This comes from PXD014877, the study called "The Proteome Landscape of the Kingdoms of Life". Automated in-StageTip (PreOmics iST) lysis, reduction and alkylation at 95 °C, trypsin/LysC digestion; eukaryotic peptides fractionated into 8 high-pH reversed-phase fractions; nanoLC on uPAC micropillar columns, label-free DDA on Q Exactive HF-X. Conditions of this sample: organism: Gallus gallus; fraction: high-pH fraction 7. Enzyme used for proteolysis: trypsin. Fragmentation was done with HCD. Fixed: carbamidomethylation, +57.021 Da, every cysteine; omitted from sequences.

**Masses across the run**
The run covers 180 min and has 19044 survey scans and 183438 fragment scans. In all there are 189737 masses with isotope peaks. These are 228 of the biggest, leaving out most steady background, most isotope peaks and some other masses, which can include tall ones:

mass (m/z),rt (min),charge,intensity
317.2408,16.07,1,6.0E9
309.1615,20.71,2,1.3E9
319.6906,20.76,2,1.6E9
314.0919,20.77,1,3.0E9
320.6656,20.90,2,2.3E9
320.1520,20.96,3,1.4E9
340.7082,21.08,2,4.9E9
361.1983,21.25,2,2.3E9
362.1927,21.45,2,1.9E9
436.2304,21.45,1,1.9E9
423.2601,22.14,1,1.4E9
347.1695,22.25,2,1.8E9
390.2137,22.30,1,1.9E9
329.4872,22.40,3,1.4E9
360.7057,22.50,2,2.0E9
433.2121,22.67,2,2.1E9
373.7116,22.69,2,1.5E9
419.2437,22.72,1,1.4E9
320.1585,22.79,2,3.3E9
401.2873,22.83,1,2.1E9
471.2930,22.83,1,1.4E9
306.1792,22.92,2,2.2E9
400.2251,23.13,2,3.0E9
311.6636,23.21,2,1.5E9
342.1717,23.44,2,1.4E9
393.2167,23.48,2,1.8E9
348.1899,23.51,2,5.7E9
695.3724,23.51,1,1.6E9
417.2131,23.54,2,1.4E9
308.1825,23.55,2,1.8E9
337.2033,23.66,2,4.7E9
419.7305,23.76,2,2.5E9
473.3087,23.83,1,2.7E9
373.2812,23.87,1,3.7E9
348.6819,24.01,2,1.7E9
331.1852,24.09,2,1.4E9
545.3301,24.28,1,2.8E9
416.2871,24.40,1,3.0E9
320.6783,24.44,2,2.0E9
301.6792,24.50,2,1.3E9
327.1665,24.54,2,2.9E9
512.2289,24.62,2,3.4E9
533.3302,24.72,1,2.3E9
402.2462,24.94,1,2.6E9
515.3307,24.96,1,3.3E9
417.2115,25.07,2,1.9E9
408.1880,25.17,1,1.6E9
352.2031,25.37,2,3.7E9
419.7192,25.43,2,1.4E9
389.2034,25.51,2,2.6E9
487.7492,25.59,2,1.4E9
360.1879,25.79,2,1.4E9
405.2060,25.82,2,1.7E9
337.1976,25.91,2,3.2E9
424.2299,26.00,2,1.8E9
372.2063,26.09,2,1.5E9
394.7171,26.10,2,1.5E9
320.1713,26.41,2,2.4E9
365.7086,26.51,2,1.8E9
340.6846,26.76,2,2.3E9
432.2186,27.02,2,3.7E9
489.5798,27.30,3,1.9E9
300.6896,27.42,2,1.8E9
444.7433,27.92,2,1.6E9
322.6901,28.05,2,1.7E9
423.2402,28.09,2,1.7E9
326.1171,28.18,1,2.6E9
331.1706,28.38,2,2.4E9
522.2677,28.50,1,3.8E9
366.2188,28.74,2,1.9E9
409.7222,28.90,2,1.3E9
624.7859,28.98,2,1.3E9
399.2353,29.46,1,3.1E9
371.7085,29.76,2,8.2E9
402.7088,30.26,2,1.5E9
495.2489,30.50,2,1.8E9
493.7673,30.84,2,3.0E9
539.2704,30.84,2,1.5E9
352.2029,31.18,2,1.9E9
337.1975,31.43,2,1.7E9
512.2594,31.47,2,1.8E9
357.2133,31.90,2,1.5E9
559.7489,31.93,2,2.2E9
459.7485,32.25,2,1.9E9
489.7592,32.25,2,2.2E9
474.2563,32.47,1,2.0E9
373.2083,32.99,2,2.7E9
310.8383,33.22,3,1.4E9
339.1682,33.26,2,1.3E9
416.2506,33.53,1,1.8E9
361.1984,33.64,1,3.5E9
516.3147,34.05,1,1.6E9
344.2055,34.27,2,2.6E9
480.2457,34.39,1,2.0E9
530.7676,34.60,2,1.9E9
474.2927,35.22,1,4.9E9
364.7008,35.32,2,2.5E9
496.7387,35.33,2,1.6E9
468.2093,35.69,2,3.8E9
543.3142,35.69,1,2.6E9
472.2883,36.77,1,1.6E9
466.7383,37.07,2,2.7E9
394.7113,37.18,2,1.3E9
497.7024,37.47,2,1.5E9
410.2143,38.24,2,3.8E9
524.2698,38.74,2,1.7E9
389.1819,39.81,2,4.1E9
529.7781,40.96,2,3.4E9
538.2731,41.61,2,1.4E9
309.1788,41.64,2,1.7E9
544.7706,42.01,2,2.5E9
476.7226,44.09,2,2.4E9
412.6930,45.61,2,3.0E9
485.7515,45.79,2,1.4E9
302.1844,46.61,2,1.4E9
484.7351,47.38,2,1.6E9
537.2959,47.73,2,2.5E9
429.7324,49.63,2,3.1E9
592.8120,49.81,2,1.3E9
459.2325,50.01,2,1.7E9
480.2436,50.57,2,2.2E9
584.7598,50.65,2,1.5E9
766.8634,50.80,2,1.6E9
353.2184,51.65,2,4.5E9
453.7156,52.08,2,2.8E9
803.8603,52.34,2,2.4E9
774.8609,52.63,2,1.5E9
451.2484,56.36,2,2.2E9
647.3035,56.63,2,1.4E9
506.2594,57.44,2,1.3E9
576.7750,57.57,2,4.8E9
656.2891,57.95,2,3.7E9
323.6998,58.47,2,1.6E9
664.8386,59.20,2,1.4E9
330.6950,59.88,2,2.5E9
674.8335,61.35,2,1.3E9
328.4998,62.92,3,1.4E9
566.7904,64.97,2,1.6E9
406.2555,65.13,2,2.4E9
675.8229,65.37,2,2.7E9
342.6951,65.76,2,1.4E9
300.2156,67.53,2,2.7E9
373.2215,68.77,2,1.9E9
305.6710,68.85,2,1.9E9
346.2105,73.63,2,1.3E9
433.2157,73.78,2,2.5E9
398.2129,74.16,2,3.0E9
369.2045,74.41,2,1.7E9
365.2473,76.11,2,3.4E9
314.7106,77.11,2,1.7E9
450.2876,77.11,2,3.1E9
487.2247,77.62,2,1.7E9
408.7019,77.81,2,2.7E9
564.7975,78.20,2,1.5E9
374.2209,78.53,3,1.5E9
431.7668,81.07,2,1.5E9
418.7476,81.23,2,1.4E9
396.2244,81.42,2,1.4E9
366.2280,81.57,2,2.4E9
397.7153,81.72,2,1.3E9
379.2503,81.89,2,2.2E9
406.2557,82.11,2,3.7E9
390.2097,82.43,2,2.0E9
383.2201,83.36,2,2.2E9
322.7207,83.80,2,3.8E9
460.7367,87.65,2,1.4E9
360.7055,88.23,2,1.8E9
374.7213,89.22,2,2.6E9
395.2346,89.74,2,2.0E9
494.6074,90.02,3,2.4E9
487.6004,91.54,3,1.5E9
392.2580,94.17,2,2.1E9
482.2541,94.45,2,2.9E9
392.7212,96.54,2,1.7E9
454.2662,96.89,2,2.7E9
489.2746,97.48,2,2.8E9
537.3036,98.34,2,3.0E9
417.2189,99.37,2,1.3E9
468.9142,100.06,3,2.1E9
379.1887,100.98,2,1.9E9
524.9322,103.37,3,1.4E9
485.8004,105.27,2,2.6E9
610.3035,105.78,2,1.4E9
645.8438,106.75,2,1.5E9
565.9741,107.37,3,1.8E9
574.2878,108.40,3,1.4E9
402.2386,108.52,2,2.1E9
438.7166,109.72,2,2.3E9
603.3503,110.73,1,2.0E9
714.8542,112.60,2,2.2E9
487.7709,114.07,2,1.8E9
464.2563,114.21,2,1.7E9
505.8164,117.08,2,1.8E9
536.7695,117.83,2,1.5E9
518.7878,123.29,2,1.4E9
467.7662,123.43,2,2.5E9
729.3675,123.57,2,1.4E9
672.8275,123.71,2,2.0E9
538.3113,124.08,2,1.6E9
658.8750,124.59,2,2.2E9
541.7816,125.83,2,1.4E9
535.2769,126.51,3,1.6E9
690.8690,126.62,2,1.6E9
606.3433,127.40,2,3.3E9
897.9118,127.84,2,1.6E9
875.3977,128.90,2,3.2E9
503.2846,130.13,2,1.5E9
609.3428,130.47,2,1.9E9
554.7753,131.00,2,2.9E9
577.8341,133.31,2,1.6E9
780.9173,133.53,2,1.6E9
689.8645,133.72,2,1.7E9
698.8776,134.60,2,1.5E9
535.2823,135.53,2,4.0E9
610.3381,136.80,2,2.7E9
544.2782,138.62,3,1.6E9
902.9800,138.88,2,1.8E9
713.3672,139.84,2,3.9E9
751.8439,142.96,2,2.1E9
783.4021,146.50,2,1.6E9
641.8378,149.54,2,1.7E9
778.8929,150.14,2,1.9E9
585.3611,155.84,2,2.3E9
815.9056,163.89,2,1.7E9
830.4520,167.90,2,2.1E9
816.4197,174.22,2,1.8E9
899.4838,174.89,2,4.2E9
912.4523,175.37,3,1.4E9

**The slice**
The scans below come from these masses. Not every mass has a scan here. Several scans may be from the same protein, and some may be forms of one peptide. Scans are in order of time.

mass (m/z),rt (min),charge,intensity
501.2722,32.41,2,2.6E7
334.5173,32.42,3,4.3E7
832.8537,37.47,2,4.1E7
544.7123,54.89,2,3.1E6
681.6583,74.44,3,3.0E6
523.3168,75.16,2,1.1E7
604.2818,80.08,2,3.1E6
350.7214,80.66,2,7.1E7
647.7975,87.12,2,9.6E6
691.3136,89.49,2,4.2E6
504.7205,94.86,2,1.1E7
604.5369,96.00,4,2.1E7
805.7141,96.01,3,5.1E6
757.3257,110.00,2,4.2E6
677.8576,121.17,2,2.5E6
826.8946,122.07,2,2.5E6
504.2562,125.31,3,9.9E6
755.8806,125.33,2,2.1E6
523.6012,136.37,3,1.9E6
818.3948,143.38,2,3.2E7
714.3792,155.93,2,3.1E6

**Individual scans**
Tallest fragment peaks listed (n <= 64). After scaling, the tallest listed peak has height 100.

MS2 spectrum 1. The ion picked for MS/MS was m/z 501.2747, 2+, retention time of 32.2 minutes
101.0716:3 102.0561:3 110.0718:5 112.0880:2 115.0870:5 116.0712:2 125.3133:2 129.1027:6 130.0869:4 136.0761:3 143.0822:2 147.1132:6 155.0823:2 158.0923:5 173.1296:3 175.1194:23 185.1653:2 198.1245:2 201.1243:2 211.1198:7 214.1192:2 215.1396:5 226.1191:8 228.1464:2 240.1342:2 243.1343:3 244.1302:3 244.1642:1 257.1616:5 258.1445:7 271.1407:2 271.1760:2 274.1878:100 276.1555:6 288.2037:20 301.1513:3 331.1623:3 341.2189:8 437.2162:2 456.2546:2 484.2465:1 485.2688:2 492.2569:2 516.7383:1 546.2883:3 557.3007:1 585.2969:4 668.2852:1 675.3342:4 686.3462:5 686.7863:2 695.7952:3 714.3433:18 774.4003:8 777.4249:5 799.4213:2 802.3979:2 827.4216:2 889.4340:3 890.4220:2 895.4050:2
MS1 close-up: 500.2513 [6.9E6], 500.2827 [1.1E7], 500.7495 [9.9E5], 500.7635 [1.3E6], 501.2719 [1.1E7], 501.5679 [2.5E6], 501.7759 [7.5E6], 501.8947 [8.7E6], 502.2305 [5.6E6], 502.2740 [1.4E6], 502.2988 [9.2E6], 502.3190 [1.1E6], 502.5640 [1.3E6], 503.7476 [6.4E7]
Interpreted peaks: 175.1194 [y1 +R], 288.2037 [y2 +I], 546.2883 [y4 +EE], 331.1623 [y5++ +D], 774.4003 [y6 +I], 228.1464 [b2 +AR], 456.2546 [b4 +ID], 585.2969 [b5 +E], 714.3433 [b6 +E], 827.4216 [b7 +I], 158.0923 [y1-NH3], 271.1760 [y2-NH3], 211.1198 [b2-NH3], 686.3462 [a6], 102.0561 [Imm-E], 112.0880 [Imm-R-NH3]
Candidate: ARIDEEIR
ID confidence: very likely
Other possibilities: nothing close

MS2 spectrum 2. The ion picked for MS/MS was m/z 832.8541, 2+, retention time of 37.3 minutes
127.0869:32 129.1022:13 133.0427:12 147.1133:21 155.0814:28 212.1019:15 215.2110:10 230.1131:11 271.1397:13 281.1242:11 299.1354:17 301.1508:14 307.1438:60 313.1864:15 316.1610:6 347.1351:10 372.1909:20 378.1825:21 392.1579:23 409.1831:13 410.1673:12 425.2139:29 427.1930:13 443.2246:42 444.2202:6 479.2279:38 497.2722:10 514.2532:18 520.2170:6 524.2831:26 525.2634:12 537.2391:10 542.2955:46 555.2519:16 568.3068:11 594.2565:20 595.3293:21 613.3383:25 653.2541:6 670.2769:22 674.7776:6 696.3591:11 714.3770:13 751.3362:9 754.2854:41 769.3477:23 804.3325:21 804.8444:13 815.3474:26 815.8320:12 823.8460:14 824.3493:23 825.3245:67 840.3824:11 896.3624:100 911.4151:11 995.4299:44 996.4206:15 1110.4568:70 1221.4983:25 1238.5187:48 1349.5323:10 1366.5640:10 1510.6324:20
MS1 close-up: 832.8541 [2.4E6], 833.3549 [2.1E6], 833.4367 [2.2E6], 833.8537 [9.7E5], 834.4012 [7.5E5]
Interpreted peaks: 147.1133 [y1 +K], 307.1438 [y2 +C], 378.1825 [y3 +A], 479.2279 [y4 +T], 594.2565 [y5 +D], 754.2854 [y6 +C], 825.3245 [y7 +A], 896.3624 [y8 +A], 995.4299 [y9 +V], 1110.4568 [y10 +D], 1238.5187 [y11 +Q], 1366.5640 [y12 +Q], 1510.6324 [y14 +GS], 804.3325 [y15++ +P], 155.0814 [b2 +GP], 212.1019 [b3 +G], 299.1354 [b4 +S], 427.1930 [b5 +Q], 555.2519 [b6 +Q], 670.2769 [b7 +D], 769.3477 [b8 +V], 840.3824 [b9 +A], 911.4151 [b10 +A], 129.1022 [y1-H2O], 1221.4983 [y11-NH3], 1349.5323 [y12-NH3], 674.7776 [y12-H2O++], 281.1242 [b4-H2O], 409.1831 [b5-H2O], 410.1673 [b5-NH3], 537.2391 [b6-H2O], 653.2541 [b7-NH3], 751.3362 [b8-H2O], 127.0869 [a2], 271.1397 [a4], 823.8460 [parent-H2O++], 824.3493 [parent-NH3++], 133.0427 [Imm-C(cam)]
Candidate: GPGSQQDVAACDTACK
ID confidence: near certain
Other possibilities: nothing close

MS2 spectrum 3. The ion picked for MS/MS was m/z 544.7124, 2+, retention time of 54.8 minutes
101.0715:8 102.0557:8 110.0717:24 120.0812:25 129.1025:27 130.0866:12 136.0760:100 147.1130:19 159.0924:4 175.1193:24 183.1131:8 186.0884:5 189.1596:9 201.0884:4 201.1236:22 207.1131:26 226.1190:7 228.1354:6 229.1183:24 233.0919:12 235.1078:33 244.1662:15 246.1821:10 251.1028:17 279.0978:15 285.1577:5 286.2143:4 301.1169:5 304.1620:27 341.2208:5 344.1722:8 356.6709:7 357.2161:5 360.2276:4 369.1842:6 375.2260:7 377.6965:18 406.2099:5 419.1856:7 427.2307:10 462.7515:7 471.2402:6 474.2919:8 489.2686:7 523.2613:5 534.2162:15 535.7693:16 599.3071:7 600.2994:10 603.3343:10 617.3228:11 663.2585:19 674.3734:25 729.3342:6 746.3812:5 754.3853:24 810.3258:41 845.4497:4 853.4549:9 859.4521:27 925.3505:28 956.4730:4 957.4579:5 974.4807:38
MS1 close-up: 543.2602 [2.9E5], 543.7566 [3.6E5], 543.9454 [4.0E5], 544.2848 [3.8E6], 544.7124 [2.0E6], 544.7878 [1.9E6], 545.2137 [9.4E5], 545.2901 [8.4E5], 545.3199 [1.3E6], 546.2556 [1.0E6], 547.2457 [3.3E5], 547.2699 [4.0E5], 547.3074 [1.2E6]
Interpreted peaks: 175.1193 [y1 +R], 304.1620 [y2 +E], 419.1856 [y3 +D], 534.2162 [y4 +D], 663.2585 [y5 +E], 810.3258 [y6 +F], 925.3505 [y7 +D], 279.0978 [b2 +YD], 251.1028 [a2], 102.0557 [Imm-E], 120.0812 [Imm-F], 136.0760 [Imm-Y]
Candidate: YDFEDDER
ID confidence: near certain
Other possibilities: nothing close

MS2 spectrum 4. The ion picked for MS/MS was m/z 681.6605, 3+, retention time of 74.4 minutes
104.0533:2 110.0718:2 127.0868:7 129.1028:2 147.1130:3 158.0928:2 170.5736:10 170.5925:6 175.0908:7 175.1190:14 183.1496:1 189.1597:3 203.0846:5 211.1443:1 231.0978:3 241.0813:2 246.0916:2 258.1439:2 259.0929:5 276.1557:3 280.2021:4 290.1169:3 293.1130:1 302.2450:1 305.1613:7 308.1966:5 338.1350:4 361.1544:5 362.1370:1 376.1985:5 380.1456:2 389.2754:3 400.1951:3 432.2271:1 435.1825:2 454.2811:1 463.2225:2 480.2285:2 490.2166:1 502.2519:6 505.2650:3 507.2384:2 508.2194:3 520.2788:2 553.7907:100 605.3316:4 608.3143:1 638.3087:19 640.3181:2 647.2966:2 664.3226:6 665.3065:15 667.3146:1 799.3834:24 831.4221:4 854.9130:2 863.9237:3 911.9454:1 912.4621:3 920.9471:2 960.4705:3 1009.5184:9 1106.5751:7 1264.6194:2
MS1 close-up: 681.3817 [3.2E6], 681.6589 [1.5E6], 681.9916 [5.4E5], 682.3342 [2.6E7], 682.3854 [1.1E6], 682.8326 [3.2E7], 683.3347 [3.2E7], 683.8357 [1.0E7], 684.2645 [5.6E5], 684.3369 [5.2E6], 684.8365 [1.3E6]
Interpreted peaks: none
Candidate: no peptide assigned

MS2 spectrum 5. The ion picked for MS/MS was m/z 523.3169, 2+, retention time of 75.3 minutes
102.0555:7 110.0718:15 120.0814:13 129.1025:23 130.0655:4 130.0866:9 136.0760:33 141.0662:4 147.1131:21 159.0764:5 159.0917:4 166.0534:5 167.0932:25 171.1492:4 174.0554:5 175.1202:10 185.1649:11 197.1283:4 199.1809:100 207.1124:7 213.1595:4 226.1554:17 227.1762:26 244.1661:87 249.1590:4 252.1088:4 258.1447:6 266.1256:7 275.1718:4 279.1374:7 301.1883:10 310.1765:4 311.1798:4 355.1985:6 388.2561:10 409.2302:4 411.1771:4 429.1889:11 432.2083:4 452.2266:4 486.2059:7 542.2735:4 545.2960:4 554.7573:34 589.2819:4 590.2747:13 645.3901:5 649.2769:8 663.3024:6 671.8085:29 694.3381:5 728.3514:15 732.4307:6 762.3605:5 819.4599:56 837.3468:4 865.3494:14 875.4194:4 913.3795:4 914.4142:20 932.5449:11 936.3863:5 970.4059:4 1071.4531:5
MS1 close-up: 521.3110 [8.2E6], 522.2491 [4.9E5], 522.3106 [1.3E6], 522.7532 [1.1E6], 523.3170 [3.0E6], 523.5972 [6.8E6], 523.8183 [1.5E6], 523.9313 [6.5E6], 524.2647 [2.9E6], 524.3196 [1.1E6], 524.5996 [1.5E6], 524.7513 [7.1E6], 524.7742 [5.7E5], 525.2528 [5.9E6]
Interpreted peaks: 147.1131 [y1 +K], 275.1718 [y2 +Q], 388.2561 [y3 +L], 645.3901 [y6 +SAV], 732.4307 [y7 +S], 819.4599 [y8 +S], 932.5449 [y9 +L], 227.1762 [b2 +IL], 129.1025 [y1-H2O], 130.0866 [y1-NH3], 258.1447 [y2-NH3], 199.1809 [a2]
Candidate: ILSSSAVLQK
ID confidence: near certain
Other possibilities: nothing close

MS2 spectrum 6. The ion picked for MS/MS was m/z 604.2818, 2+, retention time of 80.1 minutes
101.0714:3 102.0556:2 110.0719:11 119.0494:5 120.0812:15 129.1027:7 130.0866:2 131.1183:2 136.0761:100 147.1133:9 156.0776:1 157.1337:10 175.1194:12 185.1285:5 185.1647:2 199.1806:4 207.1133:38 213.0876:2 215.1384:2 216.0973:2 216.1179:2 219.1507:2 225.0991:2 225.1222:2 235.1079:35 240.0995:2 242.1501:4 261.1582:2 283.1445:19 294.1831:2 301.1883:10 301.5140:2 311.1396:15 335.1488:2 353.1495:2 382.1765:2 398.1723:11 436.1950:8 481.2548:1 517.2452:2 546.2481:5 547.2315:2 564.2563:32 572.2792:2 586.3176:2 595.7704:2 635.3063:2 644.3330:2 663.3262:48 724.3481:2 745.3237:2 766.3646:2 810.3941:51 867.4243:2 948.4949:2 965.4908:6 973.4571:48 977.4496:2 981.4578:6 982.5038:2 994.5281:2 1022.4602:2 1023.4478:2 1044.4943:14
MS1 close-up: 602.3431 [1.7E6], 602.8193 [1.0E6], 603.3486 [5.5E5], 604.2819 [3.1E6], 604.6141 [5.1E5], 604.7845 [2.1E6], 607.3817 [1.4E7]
Interpreted peaks: 175.1194 [y1 +R], 335.1488 [y2 +C], 436.1950 [y3 +T], 564.2563 [y4 +Q], 663.3262 [y5 +V], 810.3941 [y6 +F], 973.4571 [y7 +Y], 1044.4943 [y8 +A], 235.1079 [b2 +YA], 398.1723 [b3 +Y], 546.2481 [y4-H2O], 547.2315 [y4-NH3], 207.1133 [a2], 595.7704 [parent-NH3++], 283.1445 [int YF-CO], 311.1396 [int YF], 382.1765 [int AYF], 101.0714 [Imm-Q], 120.0812 [Imm-F], 136.0761 [Imm-Y]
Candidate: YAYFVQTCR
ID confidence: near certain
Other possibilities: nothing close

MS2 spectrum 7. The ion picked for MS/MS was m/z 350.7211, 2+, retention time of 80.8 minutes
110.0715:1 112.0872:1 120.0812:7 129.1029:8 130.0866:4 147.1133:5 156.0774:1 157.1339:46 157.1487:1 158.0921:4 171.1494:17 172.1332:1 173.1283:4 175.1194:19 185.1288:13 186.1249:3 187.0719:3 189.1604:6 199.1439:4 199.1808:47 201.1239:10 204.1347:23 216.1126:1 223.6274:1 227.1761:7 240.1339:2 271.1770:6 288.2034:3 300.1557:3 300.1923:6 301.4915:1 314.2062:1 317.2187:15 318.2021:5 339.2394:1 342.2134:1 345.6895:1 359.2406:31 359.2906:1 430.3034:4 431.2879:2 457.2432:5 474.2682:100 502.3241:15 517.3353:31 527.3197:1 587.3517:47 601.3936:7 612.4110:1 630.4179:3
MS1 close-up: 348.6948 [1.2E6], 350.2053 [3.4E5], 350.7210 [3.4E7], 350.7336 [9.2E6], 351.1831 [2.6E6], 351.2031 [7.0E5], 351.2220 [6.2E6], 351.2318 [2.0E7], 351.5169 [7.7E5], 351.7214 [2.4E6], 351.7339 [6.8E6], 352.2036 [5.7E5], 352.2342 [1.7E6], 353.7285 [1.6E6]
Interpreted peaks: none
Candidate: no reliable match

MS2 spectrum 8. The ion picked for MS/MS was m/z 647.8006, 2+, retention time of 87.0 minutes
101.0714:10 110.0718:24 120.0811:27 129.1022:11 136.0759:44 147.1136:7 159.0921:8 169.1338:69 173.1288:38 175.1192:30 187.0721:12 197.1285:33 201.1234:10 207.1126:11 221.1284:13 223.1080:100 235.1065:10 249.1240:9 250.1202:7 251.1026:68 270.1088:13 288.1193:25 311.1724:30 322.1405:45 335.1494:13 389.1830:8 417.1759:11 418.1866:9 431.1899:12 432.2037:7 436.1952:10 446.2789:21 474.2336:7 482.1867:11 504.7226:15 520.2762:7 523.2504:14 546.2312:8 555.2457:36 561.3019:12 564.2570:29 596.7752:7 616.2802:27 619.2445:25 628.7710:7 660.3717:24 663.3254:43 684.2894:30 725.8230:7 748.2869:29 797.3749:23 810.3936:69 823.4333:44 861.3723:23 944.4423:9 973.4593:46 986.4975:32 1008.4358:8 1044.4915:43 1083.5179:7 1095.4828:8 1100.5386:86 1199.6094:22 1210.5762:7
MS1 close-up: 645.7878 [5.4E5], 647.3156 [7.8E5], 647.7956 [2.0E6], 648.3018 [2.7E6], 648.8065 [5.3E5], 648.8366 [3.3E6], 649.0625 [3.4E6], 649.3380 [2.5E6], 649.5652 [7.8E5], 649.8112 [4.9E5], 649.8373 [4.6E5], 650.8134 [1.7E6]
Relative to scan 6, the neutral mass is about 87.04 Da heavier. The peaks in common include that scan's y1, y2, y3, y4, y5, y6, y7 and y8. Shifted by that mass: scan 6's b2 to 322.1405 (b3 here).
Interpreted peaks: 175.1192 [y1 +R], 335.1494 [y2 +C], 436.1952 [y3 +T], 564.2570 [y4 +Q], 663.3254 [y5 +V], 810.3936 [y6 +F], 973.4593 [y7 +Y], 1044.4915 [y8 +A], 251.1026 [b2 +SY], 322.1405 [b3 +A], 418.1866 [y3-H2O], 223.1080 [a2], 101.0714 [Imm-Q], 120.0811 [Imm-F], 136.0759 [Imm-Y]
Candidate: SYAYFVQTCR
ID confidence: near certain
Other possibilities: nothing close

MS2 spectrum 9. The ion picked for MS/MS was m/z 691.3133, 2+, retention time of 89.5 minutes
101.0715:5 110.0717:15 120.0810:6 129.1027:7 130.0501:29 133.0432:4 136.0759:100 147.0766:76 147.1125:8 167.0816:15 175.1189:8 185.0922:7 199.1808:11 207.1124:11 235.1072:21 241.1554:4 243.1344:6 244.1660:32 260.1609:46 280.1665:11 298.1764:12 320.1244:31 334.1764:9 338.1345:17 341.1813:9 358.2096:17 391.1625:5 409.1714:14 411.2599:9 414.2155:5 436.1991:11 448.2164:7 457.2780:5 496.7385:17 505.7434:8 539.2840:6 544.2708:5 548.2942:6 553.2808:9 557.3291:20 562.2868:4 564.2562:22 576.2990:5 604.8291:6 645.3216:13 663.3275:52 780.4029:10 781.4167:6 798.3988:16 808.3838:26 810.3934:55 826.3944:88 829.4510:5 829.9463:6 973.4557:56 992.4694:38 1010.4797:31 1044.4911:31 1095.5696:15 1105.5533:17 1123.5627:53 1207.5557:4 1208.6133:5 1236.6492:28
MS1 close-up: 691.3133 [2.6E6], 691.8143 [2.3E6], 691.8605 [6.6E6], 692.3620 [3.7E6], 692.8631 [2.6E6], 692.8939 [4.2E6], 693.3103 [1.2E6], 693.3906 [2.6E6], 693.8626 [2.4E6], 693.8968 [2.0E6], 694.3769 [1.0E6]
Against scan 8, this peptide measures about 87.03 Da heavier. Shared peaks include scan 8's y1, y3, y4, y5, y6, y7 and y8. Moved by the same mass: scan 8's b2 to 338.1345 (b3 here), b3 to 409.1714 (b4 here).
Interpreted peaks: 175.1189 [y1 +R], 436.1991 [y3 +TC], 564.2562 [y4 +Q], 663.3275 [y5 +V], 810.3934 [y6 +F], 973.4557 [y7 +Y], 1044.4911 [y8 +A], 1207.5557 [y9 +Y], 338.1345 [b3 +SSY], 409.1714 [b4 +A], 320.1244 [b3-H2O], 391.1625 [b4-H2O], 147.0766 [a2], 207.1124 [int YA-CO], 235.1072 [int YA], 101.0715 [Imm-Q], 120.0810 [Imm-F], 133.0432 [Imm-C(cam)], 136.0759 [Imm-Y]
Candidate: SSYAYFVQTCR
ID confidence: near certain
Other possibilities: nothing close

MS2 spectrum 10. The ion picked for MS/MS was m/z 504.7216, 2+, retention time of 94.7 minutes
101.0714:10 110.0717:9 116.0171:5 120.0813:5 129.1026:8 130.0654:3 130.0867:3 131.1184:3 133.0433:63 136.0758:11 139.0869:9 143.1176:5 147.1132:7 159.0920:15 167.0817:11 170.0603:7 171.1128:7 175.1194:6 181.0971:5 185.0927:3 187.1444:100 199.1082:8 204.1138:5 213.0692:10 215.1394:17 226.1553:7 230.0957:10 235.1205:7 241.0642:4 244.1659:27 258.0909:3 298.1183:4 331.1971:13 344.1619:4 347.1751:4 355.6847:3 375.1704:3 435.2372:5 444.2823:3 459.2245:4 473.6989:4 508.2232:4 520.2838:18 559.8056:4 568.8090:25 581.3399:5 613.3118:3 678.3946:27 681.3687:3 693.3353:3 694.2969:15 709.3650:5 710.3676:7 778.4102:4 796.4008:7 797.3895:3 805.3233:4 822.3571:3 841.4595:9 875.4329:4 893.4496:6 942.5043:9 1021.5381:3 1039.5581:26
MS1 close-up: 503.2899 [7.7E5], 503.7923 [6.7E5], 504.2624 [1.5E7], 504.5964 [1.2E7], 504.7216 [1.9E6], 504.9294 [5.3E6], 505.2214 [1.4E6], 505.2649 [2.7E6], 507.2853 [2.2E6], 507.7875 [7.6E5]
Interpreted peaks: 175.1194 [y1 +R], 508.2232 [y4 +MSD], 694.2969 [y5 +W], 822.3571 [y6 +Q], 805.3233 [y6-NH3], 298.1183 [b2-NH3], 101.0714 [Imm-Q], 159.0920 [Imm-W]
Candidate: WQWMSDR
ID confidence: likely
Other possibilities: nothing close

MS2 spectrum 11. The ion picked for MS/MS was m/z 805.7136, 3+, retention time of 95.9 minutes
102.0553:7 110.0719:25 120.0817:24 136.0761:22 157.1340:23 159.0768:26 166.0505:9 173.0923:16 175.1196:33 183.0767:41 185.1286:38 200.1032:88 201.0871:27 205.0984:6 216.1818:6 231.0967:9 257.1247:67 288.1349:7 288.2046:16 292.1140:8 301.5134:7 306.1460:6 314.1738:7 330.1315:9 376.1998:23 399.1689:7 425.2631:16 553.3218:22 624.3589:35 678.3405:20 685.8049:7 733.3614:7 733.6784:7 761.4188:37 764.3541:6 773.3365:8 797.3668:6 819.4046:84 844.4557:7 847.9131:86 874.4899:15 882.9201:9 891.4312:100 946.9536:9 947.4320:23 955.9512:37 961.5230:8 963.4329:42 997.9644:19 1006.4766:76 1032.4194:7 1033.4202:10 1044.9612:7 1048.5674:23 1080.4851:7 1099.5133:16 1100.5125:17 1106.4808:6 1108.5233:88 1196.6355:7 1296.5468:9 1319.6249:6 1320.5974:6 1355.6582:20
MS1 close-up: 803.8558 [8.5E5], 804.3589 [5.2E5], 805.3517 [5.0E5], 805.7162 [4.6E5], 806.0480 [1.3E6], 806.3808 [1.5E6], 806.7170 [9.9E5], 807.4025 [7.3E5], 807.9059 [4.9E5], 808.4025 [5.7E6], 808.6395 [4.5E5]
Interpreted peaks: 175.1196 [y1 +R], 288.2046 [y2 +L], 425.2631 [y3 +H], 553.3218 [y4 +Q], 624.3589 [y5 +A], 761.4188 [y6 +H], 1048.5674 [y9 +SSL], 1355.6582 [y11 +CF], 678.3405 [y11++], 819.4046 [y14++ +PGQ], 847.9131 [y15++ +G], 891.4312 [y16++ +S], 955.9512 [y17++ +E], 1006.4766 [y18++ +T], 1108.5233 [y20++ +GF], 200.1032 [b2 +AQ], 257.1247 [b3 +G], 733.3614 [y12-H2O++], 882.9201 [y16-NH3++], 946.9536 [y17-H2O++], 947.4320 [y17-NH3++], 997.9644 [y18-NH3++], 1099.5133 [y20-H2O++], 183.0767 [b2-NH3], 205.0984 [int GF], 231.0967 [int TE], 288.1349 [int GFT-H2O], 306.1460 [int GFT], 102.0553 [Imm-E], 110.0719 [Imm-H], 120.0817 [Imm-F]
Candidate: AQGFTESGPGQCFSSLHAQHLR
ID confidence: near certain
Other possibilities: nothing close

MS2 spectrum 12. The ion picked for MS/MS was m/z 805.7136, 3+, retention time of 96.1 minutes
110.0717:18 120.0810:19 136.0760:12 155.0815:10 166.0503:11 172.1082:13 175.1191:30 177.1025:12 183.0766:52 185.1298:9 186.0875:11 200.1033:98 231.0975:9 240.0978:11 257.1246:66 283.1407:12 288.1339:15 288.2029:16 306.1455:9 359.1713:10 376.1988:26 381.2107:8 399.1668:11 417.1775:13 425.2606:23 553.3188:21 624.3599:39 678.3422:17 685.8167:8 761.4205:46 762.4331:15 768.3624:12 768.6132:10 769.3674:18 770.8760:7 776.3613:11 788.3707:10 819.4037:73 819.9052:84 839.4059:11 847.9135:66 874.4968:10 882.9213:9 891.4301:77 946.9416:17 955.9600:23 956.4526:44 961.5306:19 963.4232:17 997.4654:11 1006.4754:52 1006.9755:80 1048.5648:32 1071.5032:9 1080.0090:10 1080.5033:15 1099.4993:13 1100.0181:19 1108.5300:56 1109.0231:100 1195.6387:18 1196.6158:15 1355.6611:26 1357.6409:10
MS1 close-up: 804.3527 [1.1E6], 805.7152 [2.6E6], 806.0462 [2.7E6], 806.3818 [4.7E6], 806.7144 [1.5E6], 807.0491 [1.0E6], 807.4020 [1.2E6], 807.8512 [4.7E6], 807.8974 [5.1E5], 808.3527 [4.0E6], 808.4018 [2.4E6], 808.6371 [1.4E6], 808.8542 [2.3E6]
Same precursor as scan 11 and at about the same time. Shared peaks include that scan's y11, y11++, y14++, y15++, y16++, y17++, y18++ and y20++.
Interpreted peaks: 175.1191 [y1 +R], 288.2029 [y2 +L], 425.2606 [y3 +H], 553.3188 [y4 +Q], 624.3599 [y5 +A], 761.4205 [y6 +H], 381.2107 [y6++], 874.4968 [y7 +L], 961.5306 [y8 +S], 1048.5648 [y9 +S], 1195.6387 [y10 +F], 1355.6611 [y11 +C], 678.3422 [y11++], 770.8760 [y13++ +GQ], 819.4037 [y14++ +P], 847.9135 [y15++ +G], 891.4301 [y16++ +S], 955.9600 [y17++ +E], 1006.4754 [y18++ +T], 1080.0090 [y19++ +F], 1108.5300 [y20++ +G], 200.1033 [b2 +AQ], 257.1246 [b3 +G], 839.4059 [y15-NH3++], 882.9213 [y16-NH3++], 946.9416 [y17-H2O++], 997.4654 [y18-H2O++], 1071.5032 [y19-NH3++], 1099.4993 [y20-H2O++], 1100.0181 [y20-NH3++], 183.0766 [b2-NH3], 240.0978 [b3-NH3], 172.1082 [a2], 155.0815 [int GP], 186.0875 [int QG], 231.0975 [int TE], 283.1407 [int PGQ], 288.1339 [int GFT-H2O], 306.1455 [int GFT], 110.0717 [Imm-H], 120.0810 [Imm-F], 819.9052 [y14++ isotope], 1006.9755 [y18++ isotope], 1080.5033 [y19++ isotope], 1109.0231 [y20++ isotope]
Candidate: AQGFTESGPGQCFSSLHAQHLR
ID confidence: near certain
Other possibilities: nothing close

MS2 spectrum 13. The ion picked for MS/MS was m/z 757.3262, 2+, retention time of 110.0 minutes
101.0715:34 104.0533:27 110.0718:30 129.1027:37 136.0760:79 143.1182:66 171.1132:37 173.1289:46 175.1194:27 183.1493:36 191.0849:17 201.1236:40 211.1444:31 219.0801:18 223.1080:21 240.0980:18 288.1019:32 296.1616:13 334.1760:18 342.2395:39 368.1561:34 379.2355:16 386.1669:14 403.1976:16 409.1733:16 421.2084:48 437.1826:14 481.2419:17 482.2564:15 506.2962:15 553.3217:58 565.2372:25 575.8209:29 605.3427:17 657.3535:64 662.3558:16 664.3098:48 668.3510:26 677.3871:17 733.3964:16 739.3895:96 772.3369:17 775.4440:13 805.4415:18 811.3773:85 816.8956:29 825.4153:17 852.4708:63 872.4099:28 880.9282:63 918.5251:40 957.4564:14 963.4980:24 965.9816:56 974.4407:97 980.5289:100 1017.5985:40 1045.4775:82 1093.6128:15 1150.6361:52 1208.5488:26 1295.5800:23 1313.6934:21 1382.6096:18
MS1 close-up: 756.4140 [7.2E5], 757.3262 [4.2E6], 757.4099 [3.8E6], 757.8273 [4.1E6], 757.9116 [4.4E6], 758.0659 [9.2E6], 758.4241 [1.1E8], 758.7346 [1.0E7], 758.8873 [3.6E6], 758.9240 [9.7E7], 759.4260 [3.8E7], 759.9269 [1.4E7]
Interpreted peaks: 175.1194 [y1 +R], 565.2372 [y4 +Q[Deamidated]TC], 664.3098 [y5 +V], 811.3773 [y6 +F], 974.4407 [y7 +Y], 1045.4775 [y8 +A], 1208.5488 [y9 +Y], 1295.5800 [y10 +S], 1382.6096 [y11 +S], 219.0801 [b2 +MS], 288.1019 [b3-H2O], 191.0849 [a2], 409.1733 [int SSYA], 481.2419 [int AYFV], 104.0533 [Imm-M], 136.0760 [Imm-Y]
Candidate: MSSYAYFVQ[Deamidated]TCR
ID confidence: toss-up
Other possibilities: nothing close

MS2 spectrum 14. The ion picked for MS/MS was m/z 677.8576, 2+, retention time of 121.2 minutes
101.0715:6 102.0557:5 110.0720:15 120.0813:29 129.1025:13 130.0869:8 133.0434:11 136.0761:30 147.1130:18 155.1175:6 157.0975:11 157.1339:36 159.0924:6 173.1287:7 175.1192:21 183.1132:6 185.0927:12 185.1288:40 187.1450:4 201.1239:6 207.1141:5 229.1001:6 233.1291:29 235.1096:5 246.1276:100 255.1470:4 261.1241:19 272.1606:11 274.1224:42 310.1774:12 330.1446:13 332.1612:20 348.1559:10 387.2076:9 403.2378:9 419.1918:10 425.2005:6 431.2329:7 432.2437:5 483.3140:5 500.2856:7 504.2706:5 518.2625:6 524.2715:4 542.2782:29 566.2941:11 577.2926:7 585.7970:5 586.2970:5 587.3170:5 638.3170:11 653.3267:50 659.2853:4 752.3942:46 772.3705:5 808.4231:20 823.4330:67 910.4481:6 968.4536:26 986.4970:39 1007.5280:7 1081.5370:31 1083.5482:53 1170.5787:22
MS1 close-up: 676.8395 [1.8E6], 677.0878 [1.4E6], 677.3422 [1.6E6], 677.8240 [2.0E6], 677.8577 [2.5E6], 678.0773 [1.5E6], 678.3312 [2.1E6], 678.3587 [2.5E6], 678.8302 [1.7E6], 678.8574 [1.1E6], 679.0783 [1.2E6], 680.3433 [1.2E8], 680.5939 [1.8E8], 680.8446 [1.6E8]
Interpreted peaks: 175.1192 [y1 +R], 566.2941 [y4 +YLD], 653.3267 [y5 +S], 752.3942 [y6 +V], 823.4330 [y7 +A], 986.4970 [y8 +Y], 1083.5482 [y9 +P], 542.2782 [y9++], 1170.5787 [y10 +S], 585.7970 [y10++], 185.1288 [b2 +AL], 272.1606 [b3 +S], 157.1339 [a2], 157.0975 [int SP-CO], 173.1287 [int LS-CO], 183.1132 [int LS-H2O], 185.0927 [int SP], 201.1239 [int LS], 207.1141 [int YA-CO], 233.1291 [int PY-CO], 235.1096 [int YA], 261.1241 [int PY], 330.1446 [int SPY-H2O], 332.1612 [int PYA], 348.1559 [int SPY], 419.1918 [int SPYA], 431.2329 [int PYAV], 518.2625 [int PYAVS], 136.0761 [Imm-Y], 586.2970 [y10++ isotope]
Candidate: ALSPYAVSYLDR
ID confidence: very likely
Other possibilities: nothing close
Likely interfering peptide: CILCGINVDYK [z=2] - 147.1130 [y1], 274.1224 [b2], 310.1774 [y2], 387.2076 [b3], 425.2005 [y3], 524.2715 [y4], 638.3170 [y5], 808.4231 [y7], 968.4536 [y8], 1081.5370 [y9]

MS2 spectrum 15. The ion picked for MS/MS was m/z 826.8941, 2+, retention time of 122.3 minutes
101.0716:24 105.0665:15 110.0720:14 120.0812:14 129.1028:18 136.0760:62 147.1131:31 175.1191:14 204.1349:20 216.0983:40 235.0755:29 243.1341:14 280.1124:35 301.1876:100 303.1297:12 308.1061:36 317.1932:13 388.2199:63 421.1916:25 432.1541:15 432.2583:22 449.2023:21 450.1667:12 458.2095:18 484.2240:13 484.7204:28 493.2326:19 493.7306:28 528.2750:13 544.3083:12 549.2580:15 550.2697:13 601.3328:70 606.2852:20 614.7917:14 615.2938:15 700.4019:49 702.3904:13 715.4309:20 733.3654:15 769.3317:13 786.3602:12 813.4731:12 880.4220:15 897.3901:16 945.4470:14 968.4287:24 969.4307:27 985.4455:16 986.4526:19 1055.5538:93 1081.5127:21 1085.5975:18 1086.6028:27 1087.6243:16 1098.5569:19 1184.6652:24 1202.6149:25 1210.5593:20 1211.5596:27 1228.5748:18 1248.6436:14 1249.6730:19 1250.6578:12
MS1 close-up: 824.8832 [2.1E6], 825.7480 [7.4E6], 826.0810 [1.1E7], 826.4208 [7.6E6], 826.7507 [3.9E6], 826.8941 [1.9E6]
Interpreted peaks: 147.1131 [y1 +K], 432.2583 [y3 +WV], 1055.5538 [y9], 528.2750 [y9++], 1202.6149 [y10 +F], 216.0983 [b2 +SQ], 303.1297 [b3 +S], 450.1667 [b4 +M[Oxidation]], 129.1028 [y1-H2O], 601.3328 [y5-NH3], 432.1541 [b4-H2O], 101.0716 [Imm-Q], 120.0812 [Imm-F]
Candidate: SQSM[Oxidation]FPENPSVWVK isolated at M+1
ID confidence: likely
Other possibilities: nothing close

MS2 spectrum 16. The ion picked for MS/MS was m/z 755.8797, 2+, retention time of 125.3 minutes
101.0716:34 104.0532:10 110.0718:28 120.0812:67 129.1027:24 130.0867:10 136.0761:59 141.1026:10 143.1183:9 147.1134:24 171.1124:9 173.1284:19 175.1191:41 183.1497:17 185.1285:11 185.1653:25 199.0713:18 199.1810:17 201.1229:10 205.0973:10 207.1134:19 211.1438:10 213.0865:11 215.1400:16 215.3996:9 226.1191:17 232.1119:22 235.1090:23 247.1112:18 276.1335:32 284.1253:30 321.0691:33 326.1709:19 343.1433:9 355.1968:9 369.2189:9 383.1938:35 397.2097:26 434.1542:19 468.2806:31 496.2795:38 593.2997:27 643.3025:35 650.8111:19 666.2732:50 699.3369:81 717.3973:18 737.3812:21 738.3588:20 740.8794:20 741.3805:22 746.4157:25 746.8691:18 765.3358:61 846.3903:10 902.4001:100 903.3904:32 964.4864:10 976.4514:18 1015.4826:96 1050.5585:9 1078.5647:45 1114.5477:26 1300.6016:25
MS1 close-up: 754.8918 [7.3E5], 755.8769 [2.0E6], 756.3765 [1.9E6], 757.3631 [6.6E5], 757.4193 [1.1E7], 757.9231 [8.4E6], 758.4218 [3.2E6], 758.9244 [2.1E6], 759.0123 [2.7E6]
Interpreted peaks: 175.1191 [y1 +R], 666.2732 [y5], 765.3358 [y6 +V], 902.4001 [y7 +H], 1015.4826 [y8 +L], 1114.5477 [y9 +V], 593.2997 [y10++ +A], 1300.6016 [y11 +D], 650.8111 [y11++], 699.3369 [y12++ +P], 211.1438 [b2 +LP], 326.1709 [b3 +D], 397.2097 [b4 +A], 496.2795 [b5 +V], 746.4157 [b7 +LH], 183.1497 [a2], 468.2806 [a5], 746.8691 [parent-H2O++], 143.1183 [int AV-CO], 171.1124 [int AV], 213.0865 [int PD], 284.1253 [int PDA], 383.1938 [int PDAV], 104.0532 [Imm-M], 110.0718 [Imm-H]
Candidate: LPDAVLHVAECMR
ID confidence: near certain
Other possibilities: nothing close

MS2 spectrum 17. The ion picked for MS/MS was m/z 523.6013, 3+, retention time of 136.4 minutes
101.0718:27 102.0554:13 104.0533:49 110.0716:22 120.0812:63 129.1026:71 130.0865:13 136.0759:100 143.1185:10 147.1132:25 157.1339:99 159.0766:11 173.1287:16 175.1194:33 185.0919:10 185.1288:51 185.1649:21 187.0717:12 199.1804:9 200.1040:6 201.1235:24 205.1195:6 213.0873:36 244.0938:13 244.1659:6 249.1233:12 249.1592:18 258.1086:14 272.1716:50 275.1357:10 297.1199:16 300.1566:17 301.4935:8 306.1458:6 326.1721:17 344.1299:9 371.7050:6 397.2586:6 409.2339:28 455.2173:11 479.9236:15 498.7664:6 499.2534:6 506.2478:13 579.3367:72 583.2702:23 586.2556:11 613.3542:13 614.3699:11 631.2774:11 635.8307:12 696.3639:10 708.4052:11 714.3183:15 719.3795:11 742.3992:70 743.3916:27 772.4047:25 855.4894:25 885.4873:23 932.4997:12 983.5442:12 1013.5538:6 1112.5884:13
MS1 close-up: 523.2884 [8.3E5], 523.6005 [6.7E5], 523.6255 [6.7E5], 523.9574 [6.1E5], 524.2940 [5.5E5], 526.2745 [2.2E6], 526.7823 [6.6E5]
Interpreted peaks: 175.1194 [y1 +R], 272.1716 [y2 +P], 409.2339 [y3 +H], 205.1195 [y3++], 579.3367 [y5 +GL], 742.3992 [y6 +Y], 371.7050 [y6++], 855.4894 [y7 +L], 983.5442 [y8 +Q], 1112.5884 [y9 +E], 719.3795 [y12++ +PDI], 479.9236 [y12+++], 344.1299 [b3 +MPD], 586.2556 [b5 +IE], 714.3183 [b6 +Q], 326.1721 [int PDI], 455.2173 [int PDIE], 583.2702 [int PDIEQ], 101.0718 [Imm-Q], 102.0554 [Imm-E], 104.0533 [Imm-M], 110.0716 [Imm-H], 136.0759 [Imm-Y]
Candidate: MPDIEQLYGLHPR
ID confidence: very likely
Other possibilities: MPDLEQLYGLHPR (long shot)
Mass alone cannot separate the I and L versions.
Likely interfering peptide: ALLADAQLM[Oxidation]LDHLK [z=3] - 147.1132 [y1], 185.1288 [b2], 397.2586 [y3], 772.4047 [y6], 885.4873 [y7], 1013.5538 [y8]

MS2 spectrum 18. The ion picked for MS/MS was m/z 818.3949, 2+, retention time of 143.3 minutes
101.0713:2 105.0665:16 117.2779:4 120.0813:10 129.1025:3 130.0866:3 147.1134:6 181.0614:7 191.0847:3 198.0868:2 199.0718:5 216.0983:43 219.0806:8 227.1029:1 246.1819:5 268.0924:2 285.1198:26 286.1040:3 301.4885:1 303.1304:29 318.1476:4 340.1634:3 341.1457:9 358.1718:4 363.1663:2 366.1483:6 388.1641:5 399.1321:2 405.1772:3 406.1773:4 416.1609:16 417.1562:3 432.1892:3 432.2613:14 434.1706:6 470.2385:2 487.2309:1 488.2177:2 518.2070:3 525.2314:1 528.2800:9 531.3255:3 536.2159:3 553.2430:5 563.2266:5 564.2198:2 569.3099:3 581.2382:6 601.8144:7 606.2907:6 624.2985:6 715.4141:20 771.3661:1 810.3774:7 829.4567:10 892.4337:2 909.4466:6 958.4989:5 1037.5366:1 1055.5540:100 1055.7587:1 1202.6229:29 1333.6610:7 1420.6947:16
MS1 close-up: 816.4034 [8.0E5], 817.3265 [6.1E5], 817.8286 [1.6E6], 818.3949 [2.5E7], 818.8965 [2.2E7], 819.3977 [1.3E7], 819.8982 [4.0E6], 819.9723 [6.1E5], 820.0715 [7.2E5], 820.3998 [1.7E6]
Interpreted peaks: 147.1134 [y1 +K], 246.1819 [y2 +V], 432.2613 [y3 +W], 531.3255 [y4 +V], 715.4141 [y6 +PS], 829.4567 [y7 +N], 958.4989 [y8 +E], 1055.5540 [y9 +P], 528.2800 [y9++], 1202.6229 [y10 +F], 601.8144 [y10++], 1333.6610 [y11 +M], 1420.6947 [y12 +S], 216.0983 [b2 +SQ], 303.1304 [b3 +S], 434.1706 [b4 +M], 581.2382 [b5 +F], 129.1025 [y1-H2O], 130.0866 [y1-NH3], 1037.5366 [y9-H2O], 198.0868 [b2-H2O], 199.0718 [b2-NH3], 285.1198 [b3-H2O], 286.1040 [b3-NH3], 416.1609 [b4-H2O], 563.2266 [b5-H2O], 406.1773 [a4], 553.2430 [a5], 191.0847 [int SM-CO], 219.0806 [int SM], 227.1029 [int PE], 341.1457 [int PEN], 366.1483 [int SMF], 470.2385 [int PSVW], 488.2177 [int FPEN], 525.2314 [int PENPS], 569.3099 [int PSVWV], 624.2985 [int PENPSV], 101.0713 [Imm-Q], 120.0813 [Imm-F]
Candidate: SQSMFPENPSVWVK
ID confidence: near certain
Other possibilities: nothing close

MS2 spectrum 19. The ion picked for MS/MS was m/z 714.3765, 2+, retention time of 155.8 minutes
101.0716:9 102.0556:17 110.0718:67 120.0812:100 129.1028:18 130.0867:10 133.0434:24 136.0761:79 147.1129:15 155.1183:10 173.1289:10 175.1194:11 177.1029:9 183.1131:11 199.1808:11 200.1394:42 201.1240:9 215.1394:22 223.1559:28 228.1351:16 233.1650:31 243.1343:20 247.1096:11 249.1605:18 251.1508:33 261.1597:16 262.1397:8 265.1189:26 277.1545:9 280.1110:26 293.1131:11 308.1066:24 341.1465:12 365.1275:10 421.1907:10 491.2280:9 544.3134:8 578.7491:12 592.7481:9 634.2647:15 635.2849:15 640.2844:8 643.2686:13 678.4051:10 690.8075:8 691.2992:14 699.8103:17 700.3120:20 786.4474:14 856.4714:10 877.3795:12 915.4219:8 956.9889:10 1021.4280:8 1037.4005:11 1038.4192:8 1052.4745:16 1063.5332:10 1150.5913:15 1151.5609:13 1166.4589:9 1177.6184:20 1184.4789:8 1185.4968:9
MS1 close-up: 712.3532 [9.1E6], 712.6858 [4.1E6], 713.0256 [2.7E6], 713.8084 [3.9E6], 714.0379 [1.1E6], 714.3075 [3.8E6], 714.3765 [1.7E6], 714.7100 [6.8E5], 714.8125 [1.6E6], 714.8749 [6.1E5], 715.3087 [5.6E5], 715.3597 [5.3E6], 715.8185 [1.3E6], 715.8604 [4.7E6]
Interpreted peaks: 147.1129 [y1 +K], 262.1397 [y2 +D], 1177.6184 [y10], 251.1508 [b2 +HL], 129.1028 [y1-H2O], 130.0867 [y1-NH3], 223.1559 [a2], 101.0716 [Imm-Q], 110.0718 [Imm-H], 120.0812 [Imm-F]
Candidate: HLAFIDQLIDDK
ID confidence: very likely
Other possibilities: nothing close

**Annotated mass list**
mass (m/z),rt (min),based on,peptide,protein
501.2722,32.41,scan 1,ARIDEEIR,-
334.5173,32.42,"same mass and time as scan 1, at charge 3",ARIDEEIR,-
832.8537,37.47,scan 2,GPGSQQDVAACDTACK,TMEM214
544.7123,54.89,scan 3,YDFEDDER,FBXO38
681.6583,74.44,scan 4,not assigned,-
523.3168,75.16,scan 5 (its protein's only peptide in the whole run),ILSSSAVLQK,NCDN (rests on one peptide)
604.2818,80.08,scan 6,YAYFVQTCR,HMGB2 (or a close relative)
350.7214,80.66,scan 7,not assigned,-
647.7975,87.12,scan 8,SYAYFVQTCR,HMGB2
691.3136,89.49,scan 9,SSYAYFVQTCR,HMGB2
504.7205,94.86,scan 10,WQWMSDR (uncertain),"Uncharacterized protein (A0A8V0ZKL1), if the peptide is right"
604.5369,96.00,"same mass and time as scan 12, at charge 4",AQGFTESGPGQCFSSLHAQHLR,Uncharacterized protein (A0A8V0ZKL1)
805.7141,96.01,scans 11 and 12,AQGFTESGPGQCFSSLHAQHLR,Uncharacterized protein (A0A8V0ZKL1)
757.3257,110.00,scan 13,MSSYAYFVQ[Deamidated]TCR (uncertain),"HMGB2, if the peptide is right"
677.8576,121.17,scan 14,ALSPYAVSYLDR,TMEM214
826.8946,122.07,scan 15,SQSM[Oxidation]FPENPSVWVK isolated at M+1 (uncertain),"TMEM214, if the peptide is right"
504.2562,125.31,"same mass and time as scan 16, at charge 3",LPDAVLHVAECMR,TMEM214
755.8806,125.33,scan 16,LPDAVLHVAECMR,TMEM214
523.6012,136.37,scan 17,MPDIEQLYGLHPR,FBXO38
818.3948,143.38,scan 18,SQSMFPENPSVWVK,TMEM214
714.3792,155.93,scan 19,HLAFIDQLIDDK,CEP131

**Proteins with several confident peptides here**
- Scans 2, 14, 16 and 18: 4 peptides of Transmembrane protein 214 (TMEM214, A0A8V0XVN2). These scans cover residues 119-132, 278-289, 443-458 and 591-603 of its 678 residues. Scan 15 may belong here too.
- Scans 3 and 17: 2 peptides of F-box protein 38 (FBXO38, A0A8V0Y5Q8). These scans cover residues 101-113 and 1120-1127 of its 1186 residues.
- Scans 6, 8 and 9: 3 peptides of High mobility group protein B2 (HMGB2, P26584). These scans cover residues 14-24 of its 207 residues. 1 of the peptides could also come from a close relative. Scan 13 may belong here too.